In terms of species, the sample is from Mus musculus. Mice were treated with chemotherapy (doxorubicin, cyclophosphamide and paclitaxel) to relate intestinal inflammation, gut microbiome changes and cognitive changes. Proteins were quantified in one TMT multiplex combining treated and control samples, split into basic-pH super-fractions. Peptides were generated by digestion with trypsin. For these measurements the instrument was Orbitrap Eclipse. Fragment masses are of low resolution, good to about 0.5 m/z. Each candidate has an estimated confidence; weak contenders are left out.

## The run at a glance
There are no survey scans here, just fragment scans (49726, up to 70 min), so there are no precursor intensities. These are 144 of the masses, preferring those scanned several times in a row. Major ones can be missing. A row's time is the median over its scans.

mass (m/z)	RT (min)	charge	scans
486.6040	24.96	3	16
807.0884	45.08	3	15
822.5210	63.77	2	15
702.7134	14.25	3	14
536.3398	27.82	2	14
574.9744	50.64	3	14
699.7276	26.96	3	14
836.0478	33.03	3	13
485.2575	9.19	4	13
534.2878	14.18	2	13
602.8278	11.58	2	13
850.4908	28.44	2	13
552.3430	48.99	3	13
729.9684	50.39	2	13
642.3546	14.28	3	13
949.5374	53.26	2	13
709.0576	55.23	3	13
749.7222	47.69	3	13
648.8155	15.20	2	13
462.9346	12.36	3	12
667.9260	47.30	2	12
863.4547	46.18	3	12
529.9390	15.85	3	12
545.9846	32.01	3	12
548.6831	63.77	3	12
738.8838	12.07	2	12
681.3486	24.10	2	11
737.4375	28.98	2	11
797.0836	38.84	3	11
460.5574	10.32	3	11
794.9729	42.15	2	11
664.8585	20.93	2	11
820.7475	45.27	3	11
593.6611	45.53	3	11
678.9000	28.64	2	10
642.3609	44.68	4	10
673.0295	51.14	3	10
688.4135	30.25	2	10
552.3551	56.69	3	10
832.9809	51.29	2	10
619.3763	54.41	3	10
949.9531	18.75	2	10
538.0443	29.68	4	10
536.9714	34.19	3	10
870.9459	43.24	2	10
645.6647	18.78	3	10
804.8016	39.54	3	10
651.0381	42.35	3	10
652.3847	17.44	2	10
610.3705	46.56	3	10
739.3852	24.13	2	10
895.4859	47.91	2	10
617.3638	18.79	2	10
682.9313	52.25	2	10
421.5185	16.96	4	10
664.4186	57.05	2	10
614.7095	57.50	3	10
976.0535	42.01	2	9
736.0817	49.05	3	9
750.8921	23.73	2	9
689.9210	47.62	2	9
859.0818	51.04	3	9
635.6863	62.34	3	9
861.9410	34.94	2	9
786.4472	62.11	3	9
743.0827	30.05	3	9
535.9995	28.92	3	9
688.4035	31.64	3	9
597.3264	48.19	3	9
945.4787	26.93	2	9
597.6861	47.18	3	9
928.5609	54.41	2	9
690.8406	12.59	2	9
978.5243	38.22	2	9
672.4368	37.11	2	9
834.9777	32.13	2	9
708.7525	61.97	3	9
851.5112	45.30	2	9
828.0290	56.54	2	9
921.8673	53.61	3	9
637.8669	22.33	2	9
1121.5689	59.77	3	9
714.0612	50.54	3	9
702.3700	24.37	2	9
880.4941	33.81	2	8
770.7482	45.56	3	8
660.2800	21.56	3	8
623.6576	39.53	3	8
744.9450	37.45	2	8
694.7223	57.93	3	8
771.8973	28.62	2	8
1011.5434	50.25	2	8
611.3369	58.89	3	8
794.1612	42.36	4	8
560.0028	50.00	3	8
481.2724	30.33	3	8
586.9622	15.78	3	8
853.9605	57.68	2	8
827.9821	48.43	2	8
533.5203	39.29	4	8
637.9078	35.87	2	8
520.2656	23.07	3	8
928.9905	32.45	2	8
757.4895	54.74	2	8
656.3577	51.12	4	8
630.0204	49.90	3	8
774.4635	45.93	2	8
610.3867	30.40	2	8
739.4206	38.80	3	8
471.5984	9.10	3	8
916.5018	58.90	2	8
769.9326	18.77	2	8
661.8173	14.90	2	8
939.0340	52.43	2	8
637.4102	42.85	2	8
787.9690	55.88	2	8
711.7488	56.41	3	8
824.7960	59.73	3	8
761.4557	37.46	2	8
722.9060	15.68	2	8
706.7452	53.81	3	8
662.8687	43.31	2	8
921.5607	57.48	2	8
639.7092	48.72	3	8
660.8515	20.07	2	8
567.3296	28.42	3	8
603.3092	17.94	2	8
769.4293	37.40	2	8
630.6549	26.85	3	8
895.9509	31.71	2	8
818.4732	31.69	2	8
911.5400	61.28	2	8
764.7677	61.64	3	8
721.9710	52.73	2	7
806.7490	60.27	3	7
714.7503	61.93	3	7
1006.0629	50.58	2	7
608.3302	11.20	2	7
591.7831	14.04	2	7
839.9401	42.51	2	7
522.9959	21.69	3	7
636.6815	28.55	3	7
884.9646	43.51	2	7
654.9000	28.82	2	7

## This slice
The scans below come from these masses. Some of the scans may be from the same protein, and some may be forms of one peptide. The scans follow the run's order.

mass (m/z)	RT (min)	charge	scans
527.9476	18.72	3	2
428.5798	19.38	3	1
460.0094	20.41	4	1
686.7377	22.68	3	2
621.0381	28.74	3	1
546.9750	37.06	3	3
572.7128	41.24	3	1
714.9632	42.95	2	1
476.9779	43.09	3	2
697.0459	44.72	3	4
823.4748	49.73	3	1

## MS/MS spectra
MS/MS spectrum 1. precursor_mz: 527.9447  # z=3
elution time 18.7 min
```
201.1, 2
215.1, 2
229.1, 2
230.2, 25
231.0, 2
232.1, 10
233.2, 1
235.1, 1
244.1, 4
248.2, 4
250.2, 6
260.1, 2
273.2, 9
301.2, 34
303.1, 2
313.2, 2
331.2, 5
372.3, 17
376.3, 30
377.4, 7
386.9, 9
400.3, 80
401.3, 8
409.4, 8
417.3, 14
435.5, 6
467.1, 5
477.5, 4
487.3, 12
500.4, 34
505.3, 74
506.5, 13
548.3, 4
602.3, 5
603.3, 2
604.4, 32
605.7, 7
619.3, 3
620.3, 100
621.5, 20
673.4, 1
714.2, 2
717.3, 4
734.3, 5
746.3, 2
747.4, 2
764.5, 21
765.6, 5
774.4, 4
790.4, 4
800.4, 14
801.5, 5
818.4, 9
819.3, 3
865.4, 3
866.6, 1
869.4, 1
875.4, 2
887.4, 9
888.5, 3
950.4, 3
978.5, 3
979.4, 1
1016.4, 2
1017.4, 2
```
Leading candidate: (tmt)-TSSDPTC(cam)VEK(tmt) - 99%
Protein: Exportin-1 (Xpo1, Q6P5F9)
Interpreted peaks: b1 (331.2), y1 (376.3), y1 isotope (377.4), b2-H2O (400.3), b2-H2O isotope (401.3), b3-H2O or y2-H2O (487.3), y2 or b3 (505.3), b4-H2O (602.3), b4-H2O isotope (603.3), y3 (604.4), b4 (620.3), b4 isotope (621.5), b5 (717.3), y4 (764.5), y4 isotope (765.6), b6-H2O (800.4), b6-H2O isotope (801.5), b6 (818.4), b6 isotope (819.3), y5 (865.4), y5 isotope (866.6), b7 (978.5), b7 isotope (979.4)

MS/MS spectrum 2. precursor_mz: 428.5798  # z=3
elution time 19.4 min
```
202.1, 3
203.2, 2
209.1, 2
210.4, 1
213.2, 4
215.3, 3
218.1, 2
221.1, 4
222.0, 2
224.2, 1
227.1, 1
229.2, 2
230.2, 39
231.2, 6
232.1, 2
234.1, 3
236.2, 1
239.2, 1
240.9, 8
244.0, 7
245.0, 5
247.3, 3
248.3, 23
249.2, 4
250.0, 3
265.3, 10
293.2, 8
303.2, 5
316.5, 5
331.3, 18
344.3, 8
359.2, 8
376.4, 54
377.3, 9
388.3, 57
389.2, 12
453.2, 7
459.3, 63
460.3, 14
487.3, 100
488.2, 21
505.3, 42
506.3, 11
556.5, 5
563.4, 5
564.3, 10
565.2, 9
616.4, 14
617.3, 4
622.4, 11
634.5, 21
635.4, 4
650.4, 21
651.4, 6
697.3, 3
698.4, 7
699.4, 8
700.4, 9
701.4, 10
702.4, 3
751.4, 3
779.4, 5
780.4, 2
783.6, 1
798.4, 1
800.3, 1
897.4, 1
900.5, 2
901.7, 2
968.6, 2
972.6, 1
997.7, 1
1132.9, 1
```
Leading candidate: (tmt)-TGVYEEK(tmt) - 99%
Protein: Calnexin (Canx, P35564)
Interpreted peaks: a1 (303.2), b1 (331.3), y1-NH3 (359.2), y1 (376.4), y1 isotope (377.3), b2 (388.3), b2 isotope (389.2), a3 (459.3), b3 (487.3), b3 isotope (488.2), y2 (505.3), y2 isotope (506.3), y3-H2O (616.4), a4 (622.4), y3 (634.5), y3 isotope (635.4), b4 (650.4), b4 isotope (651.4), b5 (779.4), b5 isotope (780.4)

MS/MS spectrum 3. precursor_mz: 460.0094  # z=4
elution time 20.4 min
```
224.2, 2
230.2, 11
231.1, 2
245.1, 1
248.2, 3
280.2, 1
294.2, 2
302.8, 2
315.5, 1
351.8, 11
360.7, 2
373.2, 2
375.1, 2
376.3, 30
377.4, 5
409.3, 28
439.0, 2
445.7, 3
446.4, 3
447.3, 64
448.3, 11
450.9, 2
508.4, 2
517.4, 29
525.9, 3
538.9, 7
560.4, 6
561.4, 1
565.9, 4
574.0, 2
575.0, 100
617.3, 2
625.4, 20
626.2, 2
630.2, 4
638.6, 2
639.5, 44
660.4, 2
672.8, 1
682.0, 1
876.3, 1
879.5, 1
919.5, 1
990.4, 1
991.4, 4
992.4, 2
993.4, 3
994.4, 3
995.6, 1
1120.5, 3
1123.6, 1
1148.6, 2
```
Leading candidate: (tmt)-K(tmt)DDTDDEIAK(tmt) - 99%
Protein: Calnexin (Canx, P35564)
Interpreted peaks: y2++ (224.2), b1++ (294.2), b2++ (351.8), y1 (376.3), y1 isotope (377.4), b3++ (409.3), y2 (447.3), y2 isotope (448.3), b5++ (517.4), y3 (560.4), y3 isotope (561.4), b6-H2O++ (565.9), b6++ (575.0), y9++ (625.4), b7-H2O++ (630.2), b7++ (639.5)

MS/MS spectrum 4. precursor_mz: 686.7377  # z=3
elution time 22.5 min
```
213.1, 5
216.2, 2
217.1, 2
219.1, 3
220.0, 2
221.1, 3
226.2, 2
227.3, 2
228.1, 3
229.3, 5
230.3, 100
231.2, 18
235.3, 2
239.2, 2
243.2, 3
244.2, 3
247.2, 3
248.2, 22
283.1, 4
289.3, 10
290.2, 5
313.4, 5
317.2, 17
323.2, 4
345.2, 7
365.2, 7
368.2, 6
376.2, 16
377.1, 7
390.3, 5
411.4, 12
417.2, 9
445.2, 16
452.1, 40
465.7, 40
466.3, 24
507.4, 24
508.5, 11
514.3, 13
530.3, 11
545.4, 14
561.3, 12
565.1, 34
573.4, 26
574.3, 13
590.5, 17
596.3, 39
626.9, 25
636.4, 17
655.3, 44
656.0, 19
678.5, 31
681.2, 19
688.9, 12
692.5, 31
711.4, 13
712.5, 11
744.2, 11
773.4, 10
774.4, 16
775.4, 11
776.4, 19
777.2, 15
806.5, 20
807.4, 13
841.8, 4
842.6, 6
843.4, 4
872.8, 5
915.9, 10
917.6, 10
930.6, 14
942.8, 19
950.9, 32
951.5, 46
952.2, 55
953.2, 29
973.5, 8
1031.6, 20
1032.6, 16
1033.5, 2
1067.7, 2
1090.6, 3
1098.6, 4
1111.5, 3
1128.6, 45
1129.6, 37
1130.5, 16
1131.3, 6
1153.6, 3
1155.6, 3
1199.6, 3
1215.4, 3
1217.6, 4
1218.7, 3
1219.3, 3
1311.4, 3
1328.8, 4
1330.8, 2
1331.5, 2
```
Leading candidate: (tmt)-SQQK(tmt)PPQGIEMK(tmt) - 99%
Protein: Phosphoacetylglucosamine mutase (Pgm3, Q9CYR6)
Interpreted peaks: a1 (289.3), b1 (317.2), y1 (376.2), a2 (417.2), b2 (445.2), b4++ (465.7), y2 (507.4), y2 isotope (508.5), a3 (545.4), y8++ (565.1), b3 (573.4), b3 isotope (574.3), b7++ (626.9), y3 (636.4), b8++ (655.3), b10++ (776.4), y5 (806.5), y5 isotope (807.4), y6-NH3 (917.6), b4 (930.6), y7 (1031.6), y7 isotope (1032.6), y8 (1128.6), y8 isotope (1129.6)

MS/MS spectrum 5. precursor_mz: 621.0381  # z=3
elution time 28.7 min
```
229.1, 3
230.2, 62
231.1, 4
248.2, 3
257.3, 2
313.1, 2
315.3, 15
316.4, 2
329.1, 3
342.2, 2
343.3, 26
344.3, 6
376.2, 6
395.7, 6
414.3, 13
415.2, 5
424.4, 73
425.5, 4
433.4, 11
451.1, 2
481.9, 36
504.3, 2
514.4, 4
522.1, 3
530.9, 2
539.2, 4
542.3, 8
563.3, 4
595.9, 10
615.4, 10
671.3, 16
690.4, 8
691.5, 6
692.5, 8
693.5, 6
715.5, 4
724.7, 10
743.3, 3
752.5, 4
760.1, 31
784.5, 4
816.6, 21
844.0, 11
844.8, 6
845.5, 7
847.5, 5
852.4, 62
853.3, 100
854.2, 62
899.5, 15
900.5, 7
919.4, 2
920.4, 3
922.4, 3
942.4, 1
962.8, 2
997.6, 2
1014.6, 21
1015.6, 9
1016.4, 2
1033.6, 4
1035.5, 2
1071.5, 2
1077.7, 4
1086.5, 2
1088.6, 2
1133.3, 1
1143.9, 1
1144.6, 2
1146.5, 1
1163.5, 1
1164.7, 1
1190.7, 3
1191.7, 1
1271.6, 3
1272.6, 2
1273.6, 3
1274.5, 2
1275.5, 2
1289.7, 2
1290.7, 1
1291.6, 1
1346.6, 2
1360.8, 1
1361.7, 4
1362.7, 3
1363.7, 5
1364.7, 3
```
Leading candidate: (tmt)-LAQELDDGK(tmt)GK(tmt) - 99%
Protein: Phosphoacetylglucosamine mutase (Pgm3, Q9CYR6)
Interpreted peaks: a1 (315.3), b1 (343.3), y1 (376.2), b2 (414.3), b2 isotope (415.2), y4++ (424.4), y2 (433.4), y5++ (481.9), a3 (514.4), b3 (542.3), y7++ (595.9), prec-H2O+++ (615.4), b4 (671.3), y9++ (724.7), y10++ (760.1), b5 (784.5), y4 (847.5), b6 (899.5), b6 isotope (900.5), b7 (1014.6), b7 isotope (1015.6), b8 (1071.5), y6 (1077.7), y7 (1190.7), y7 isotope (1191.7)

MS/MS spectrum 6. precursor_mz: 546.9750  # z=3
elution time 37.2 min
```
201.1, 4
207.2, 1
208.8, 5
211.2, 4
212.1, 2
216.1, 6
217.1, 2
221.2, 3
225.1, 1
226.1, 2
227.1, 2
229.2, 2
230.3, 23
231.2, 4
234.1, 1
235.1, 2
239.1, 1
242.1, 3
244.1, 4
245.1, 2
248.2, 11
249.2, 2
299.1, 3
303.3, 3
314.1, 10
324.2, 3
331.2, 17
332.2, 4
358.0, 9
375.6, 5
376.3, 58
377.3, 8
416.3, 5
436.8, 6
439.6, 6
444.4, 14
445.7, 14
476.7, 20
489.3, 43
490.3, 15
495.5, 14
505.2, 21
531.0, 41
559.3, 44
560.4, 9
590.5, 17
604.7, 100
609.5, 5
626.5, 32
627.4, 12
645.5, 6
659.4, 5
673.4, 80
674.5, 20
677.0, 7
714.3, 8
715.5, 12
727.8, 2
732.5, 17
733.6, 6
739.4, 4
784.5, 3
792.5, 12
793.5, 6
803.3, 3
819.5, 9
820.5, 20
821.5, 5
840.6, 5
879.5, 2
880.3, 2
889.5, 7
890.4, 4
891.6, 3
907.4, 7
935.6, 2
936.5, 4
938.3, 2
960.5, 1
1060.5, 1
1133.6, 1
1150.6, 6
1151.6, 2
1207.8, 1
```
Leading candidate: (tmt)-QFSSAEEAALK(tmt) - 99%
Protein: Methylcrotonoyl-CoA carboxylase beta chain, mitochondrial (Mccc2, Q3ULD5)
Interpreted peaks: b1 (358.0), y1 (376.3), y1 isotope (377.3), y6++ (445.7), y2 (489.3), y2 isotope (490.3), b2 (505.2), b5-H2O (732.5), b5-H2O isotope (733.6), b6 (879.5), y6 (889.5), y6 isotope (890.4), y7 (960.5), b9 (1150.6), b9 isotope (1151.6)

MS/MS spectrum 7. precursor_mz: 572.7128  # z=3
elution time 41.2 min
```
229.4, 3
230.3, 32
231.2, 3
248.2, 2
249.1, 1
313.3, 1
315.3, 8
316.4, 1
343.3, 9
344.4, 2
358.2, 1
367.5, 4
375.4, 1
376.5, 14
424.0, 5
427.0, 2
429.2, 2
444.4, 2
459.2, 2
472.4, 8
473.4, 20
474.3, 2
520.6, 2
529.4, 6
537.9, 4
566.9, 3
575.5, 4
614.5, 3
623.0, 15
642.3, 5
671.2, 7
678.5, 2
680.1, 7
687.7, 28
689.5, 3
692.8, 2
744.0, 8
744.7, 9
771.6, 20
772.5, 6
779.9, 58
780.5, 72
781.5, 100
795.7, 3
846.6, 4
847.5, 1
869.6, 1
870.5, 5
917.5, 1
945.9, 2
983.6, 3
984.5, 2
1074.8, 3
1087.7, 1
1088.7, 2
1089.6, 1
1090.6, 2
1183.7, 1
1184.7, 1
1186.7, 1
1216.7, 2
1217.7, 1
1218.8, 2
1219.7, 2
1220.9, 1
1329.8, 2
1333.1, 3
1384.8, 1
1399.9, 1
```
Leading candidate: (tmt)-IEGLEVLK(tmt)K(tmt) - 99%
Protein: Protein phosphatase 1 regulatory subunit 7 (Ppp1r7, Q3UM45)
Interpreted peaks: a1 (315.3), b1 (343.3), y2++ (367.5), y1 (376.5), y3++ (424.0), b2 (472.4), y4++ (473.4), b3 (529.4), y5++ (537.9), prec-H2O+++ (566.9), y7++ (623.0), b4 (642.3), b8++ (671.2), y8-H2O++ (678.5), y8++ (687.7), b5 (771.6), b5 isotope (772.5), y3 (846.6), y3 isotope (847.5), b6 (870.5), y4 (945.9), b7 (983.6), b7 isotope (984.5), y5 (1074.8)

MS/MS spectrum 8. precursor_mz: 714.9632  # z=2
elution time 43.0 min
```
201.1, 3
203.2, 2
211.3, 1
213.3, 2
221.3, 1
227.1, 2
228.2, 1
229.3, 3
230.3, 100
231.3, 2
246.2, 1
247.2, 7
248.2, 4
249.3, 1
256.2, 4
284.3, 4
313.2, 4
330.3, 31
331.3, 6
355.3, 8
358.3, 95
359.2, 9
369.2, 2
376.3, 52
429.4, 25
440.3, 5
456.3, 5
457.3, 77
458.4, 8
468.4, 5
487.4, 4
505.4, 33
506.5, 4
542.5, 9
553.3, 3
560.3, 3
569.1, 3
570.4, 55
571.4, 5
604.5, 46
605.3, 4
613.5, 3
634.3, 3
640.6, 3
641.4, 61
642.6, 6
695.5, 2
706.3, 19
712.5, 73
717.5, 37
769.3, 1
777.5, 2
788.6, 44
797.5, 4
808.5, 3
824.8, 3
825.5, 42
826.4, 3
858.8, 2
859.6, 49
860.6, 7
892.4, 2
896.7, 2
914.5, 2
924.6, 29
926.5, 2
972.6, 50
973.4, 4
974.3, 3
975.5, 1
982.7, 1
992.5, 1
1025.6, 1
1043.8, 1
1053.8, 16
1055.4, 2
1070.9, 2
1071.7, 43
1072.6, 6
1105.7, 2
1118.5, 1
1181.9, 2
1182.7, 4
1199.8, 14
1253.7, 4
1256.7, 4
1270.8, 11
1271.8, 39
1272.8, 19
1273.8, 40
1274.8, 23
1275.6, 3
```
Leading candidate: (tmt)-QVLAAIVEK(tmt) - 99%
Protein: Phosphoacetylglucosamine mutase (Pgm3, Q9CYR6)
Interpreted peaks: a1 (330.3), b1 (358.3), b1 isotope (359.2), y1 (376.3), a2 (429.4), b2-NH3 (440.3), b2 (457.3), b2 isotope (458.4), y2 (505.4), y2 isotope (506.5), a3 (542.5), b3-NH3 (553.3), b3 (570.4), b3 isotope (571.4), y3 (604.5), y3 isotope (605.3), a4 (613.5), b4 (641.4), b5-NH3 (695.5), prec-H2O++ (706.3), b5 (712.5), y4 (717.5), y5 (788.6), b6-NH3 (808.5), b6 (825.5), b6 isotope (826.4), y6 (859.6), y6 isotope (860.6), b7 (924.6), y7 (972.6), b8 or y8-H2O (1053.8), y8 (1071.7), y8 isotope (1072.6)

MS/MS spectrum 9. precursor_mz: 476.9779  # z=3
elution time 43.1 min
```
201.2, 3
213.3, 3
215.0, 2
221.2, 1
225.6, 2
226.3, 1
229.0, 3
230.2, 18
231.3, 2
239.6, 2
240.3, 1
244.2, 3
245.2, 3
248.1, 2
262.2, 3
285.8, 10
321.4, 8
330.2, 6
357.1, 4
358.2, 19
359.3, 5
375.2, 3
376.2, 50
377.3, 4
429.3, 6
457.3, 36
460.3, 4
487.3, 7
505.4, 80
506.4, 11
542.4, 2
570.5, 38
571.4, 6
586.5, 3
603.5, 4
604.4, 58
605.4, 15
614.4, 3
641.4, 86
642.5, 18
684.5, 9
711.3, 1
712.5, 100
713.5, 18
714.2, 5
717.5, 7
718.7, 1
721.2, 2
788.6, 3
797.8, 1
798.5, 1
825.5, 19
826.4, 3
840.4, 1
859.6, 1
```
Same neutral mass as scan 8, in a different charge state and at about the same time. Recurring here: scan 8's b4, b5, b6, y1, y2, y3, y4 and y5.
Leading candidate: (tmt)-QVLAAIVEK(tmt) - 99%
Protein: Phosphoacetylglucosamine mutase (Pgm3, Q9CYR6)
Interpreted peaks: b3++ (285.8), b4++ (321.4), a1 (330.2), b1 (358.2), y1 (376.2), y1 isotope (377.3), a2 (429.3), b2 (457.3), y2 (505.4), y2 isotope (506.4), a3 (542.4), b3 (570.5), b3 isotope (571.4), y3-H2O (586.5), y3 (604.4), y3 isotope (605.4), b4 (641.4), b4 isotope (642.5), a5 (684.5), b5 (712.5), b5 isotope (713.5), y4 (717.5), y5 (788.6), b6 (825.5), b6 isotope (826.4)

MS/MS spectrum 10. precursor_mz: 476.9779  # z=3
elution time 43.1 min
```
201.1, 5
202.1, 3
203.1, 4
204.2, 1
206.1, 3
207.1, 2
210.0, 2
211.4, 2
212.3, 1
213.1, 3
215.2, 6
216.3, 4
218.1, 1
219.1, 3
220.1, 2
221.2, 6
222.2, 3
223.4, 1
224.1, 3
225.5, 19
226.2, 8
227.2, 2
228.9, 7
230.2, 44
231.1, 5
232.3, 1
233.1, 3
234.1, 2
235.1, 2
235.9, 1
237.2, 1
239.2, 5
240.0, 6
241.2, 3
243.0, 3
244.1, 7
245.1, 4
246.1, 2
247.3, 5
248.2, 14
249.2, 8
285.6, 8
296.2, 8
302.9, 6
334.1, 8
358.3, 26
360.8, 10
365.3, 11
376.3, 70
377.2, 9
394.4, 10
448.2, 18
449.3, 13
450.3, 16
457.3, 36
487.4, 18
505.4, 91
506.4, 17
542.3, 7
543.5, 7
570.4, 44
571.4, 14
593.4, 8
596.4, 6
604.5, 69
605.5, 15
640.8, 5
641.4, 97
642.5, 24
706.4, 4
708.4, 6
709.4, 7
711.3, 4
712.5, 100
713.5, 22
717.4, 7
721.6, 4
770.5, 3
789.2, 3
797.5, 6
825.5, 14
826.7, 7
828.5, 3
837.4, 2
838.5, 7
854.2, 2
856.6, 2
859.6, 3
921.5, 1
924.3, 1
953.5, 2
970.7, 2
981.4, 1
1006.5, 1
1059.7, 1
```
Same precursor as scan 9 and at about the same time. Shared peaks include scan 9's b2, b3, b4, b5, b6, y1, y2 and y3.
Leading candidate: (tmt)-QVLAAIVEK(tmt) - 99%
Protein: Phosphoacetylglucosamine mutase (Pgm3, Q9CYR6)
Interpreted peaks: b1 (358.3), y1 (376.3), y1 isotope (377.2), b2 (457.3), y2 (505.4), y2 isotope (506.4), b3 (570.4), b3 isotope (571.4), y3 (604.5), y3 isotope (605.5), b4 (641.4), b4 isotope (642.5), b5 (712.5), b5 isotope (713.5), y5-H2O (770.5), b6 (825.5), y6 (859.6)

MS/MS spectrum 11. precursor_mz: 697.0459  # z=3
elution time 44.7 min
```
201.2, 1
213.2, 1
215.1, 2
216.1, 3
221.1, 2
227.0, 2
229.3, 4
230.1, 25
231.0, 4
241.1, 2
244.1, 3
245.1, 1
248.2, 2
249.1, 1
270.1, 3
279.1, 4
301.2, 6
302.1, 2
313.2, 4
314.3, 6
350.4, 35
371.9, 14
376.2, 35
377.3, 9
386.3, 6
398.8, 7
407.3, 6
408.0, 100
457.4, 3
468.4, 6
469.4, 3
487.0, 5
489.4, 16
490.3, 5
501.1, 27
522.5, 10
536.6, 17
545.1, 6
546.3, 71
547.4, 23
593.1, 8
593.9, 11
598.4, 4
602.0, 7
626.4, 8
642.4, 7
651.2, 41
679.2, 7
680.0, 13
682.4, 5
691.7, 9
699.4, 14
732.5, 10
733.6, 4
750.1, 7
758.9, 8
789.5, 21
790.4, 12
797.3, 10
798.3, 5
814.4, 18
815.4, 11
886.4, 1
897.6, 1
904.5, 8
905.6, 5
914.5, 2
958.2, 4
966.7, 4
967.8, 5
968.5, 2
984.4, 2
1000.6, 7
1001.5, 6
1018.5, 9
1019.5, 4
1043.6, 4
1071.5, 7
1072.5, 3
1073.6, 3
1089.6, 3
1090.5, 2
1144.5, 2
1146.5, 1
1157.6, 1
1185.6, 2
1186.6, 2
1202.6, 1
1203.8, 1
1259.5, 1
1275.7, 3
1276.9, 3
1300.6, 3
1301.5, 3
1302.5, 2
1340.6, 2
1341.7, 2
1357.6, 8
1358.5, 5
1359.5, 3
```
Leading candidate: (tmt)-RVVDDWANDGWGLK(tmt) - 99%
Protein: Calnexin (Canx, P35564)
Interpreted peaks: b4++ (350.4), y1 (376.2), y1 isotope (377.3), b1 (386.3), b5++ (408.0), a2 (457.4), y2 (489.4), y2 isotope (490.3), b6++ or y7-H2O++ (501.1), b7++ or y8-H2O++ (536.6), y3 (546.3), y3 isotope (547.4), b9++ (651.2), b4-NH3 (682.4), b4 (699.4), y4 (732.5), y4 isotope (733.6), y5 (789.5), y5 isotope (790.4), b5 (814.4), b5 isotope (815.4), y6 (904.5), y6 isotope (905.6), b6 (1000.6), y7 (1018.5), y7 isotope (1019.5), y8 (1089.6), y8 isotope (1090.5), b8 (1185.6), y9 (1275.7), y9 isotope (1276.9), b9 (1300.6), b9 isotope (1301.5), b10 (1357.6), b10 isotope (1358.5)

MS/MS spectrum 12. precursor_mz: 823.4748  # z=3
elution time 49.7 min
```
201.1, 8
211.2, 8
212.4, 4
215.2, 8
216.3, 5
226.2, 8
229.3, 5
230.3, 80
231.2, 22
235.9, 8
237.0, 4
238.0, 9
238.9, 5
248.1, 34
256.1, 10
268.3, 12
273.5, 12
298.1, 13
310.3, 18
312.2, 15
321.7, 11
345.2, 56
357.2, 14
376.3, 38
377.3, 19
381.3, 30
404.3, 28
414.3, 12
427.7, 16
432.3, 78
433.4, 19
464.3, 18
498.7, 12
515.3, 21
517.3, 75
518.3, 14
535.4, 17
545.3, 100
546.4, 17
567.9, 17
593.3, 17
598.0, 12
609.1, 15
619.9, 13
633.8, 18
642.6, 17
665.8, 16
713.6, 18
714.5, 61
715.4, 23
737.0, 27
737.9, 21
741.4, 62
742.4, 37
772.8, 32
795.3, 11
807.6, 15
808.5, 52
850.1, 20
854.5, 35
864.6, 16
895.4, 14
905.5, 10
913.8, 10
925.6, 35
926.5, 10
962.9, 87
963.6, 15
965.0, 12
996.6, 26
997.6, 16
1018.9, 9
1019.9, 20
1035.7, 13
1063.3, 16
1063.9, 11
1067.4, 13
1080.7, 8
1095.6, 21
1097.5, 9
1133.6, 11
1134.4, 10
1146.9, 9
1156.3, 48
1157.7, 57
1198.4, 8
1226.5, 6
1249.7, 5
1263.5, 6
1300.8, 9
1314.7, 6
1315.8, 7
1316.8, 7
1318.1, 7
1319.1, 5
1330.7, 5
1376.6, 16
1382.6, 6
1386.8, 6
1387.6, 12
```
Leading candidate: (tmt)-DSLPVIAAPSMWTRPQIK(tmt) - 99%
Protein: Golgi resident protein GCP60 (Acbd3, Q8BMP6)
Interpreted peaks: b1 (345.2), y1 (376.3), a2 (404.3), b2-H2O (414.3), b2 (432.3), b2 isotope (433.4), a3 (517.3), b3 (545.3), b3 isotope (546.4), y4 (714.5), y4 isotope (715.4), y10++ (737.0), b5 (741.4), b5 isotope (742.4), y11++ (772.8), b6 (854.5), y13++ (864.6), b7 (925.6), y15++ (962.9), b8 (996.6), b8 isotope (997.6), y7 (1157.7)

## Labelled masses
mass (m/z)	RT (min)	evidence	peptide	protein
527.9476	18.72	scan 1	(tmt)-TSSDPTC(cam)VEK(tmt)	Xpo1
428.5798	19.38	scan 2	(tmt)-TGVYEEK(tmt)	Canx
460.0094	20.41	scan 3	(tmt)-K(tmt)DDTDDEIAK(tmt)	Canx
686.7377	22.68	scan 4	(tmt)-SQQK(tmt)PPQGIEMK(tmt)	Pgm3
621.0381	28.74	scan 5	(tmt)-LAQELDDGK(tmt)GK(tmt)	Pgm3
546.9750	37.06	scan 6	(tmt)-QFSSAEEAALK(tmt)	Mccc2
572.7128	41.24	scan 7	(tmt)-IEGLEVLK(tmt)K(tmt)	Ppp1r7
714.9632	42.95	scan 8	(tmt)-QVLAAIVEK(tmt)	Pgm3
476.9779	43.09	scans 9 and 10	(tmt)-QVLAAIVEK(tmt)	Pgm3
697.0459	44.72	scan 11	(tmt)-RVVDDWANDGWGLK(tmt)	Canx
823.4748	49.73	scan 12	(tmt)-DSLPVIAAPSMWTRPQIK(tmt)	Acbd3

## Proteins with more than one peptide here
- Scans 2, 3 and 11: 3 peptides of Calnexin (Canx, P35564). These scans cover residues 91-100, 212-218 and 446-459 of its 591 residues.
- Scans 4, 5, 8, 9 and 10: 3 peptides of Phosphoacetylglucosamine mutase (Pgm3, Q9CYR6). These scans cover residues 104-112, 256-267 and 390-400 of its 542 residues.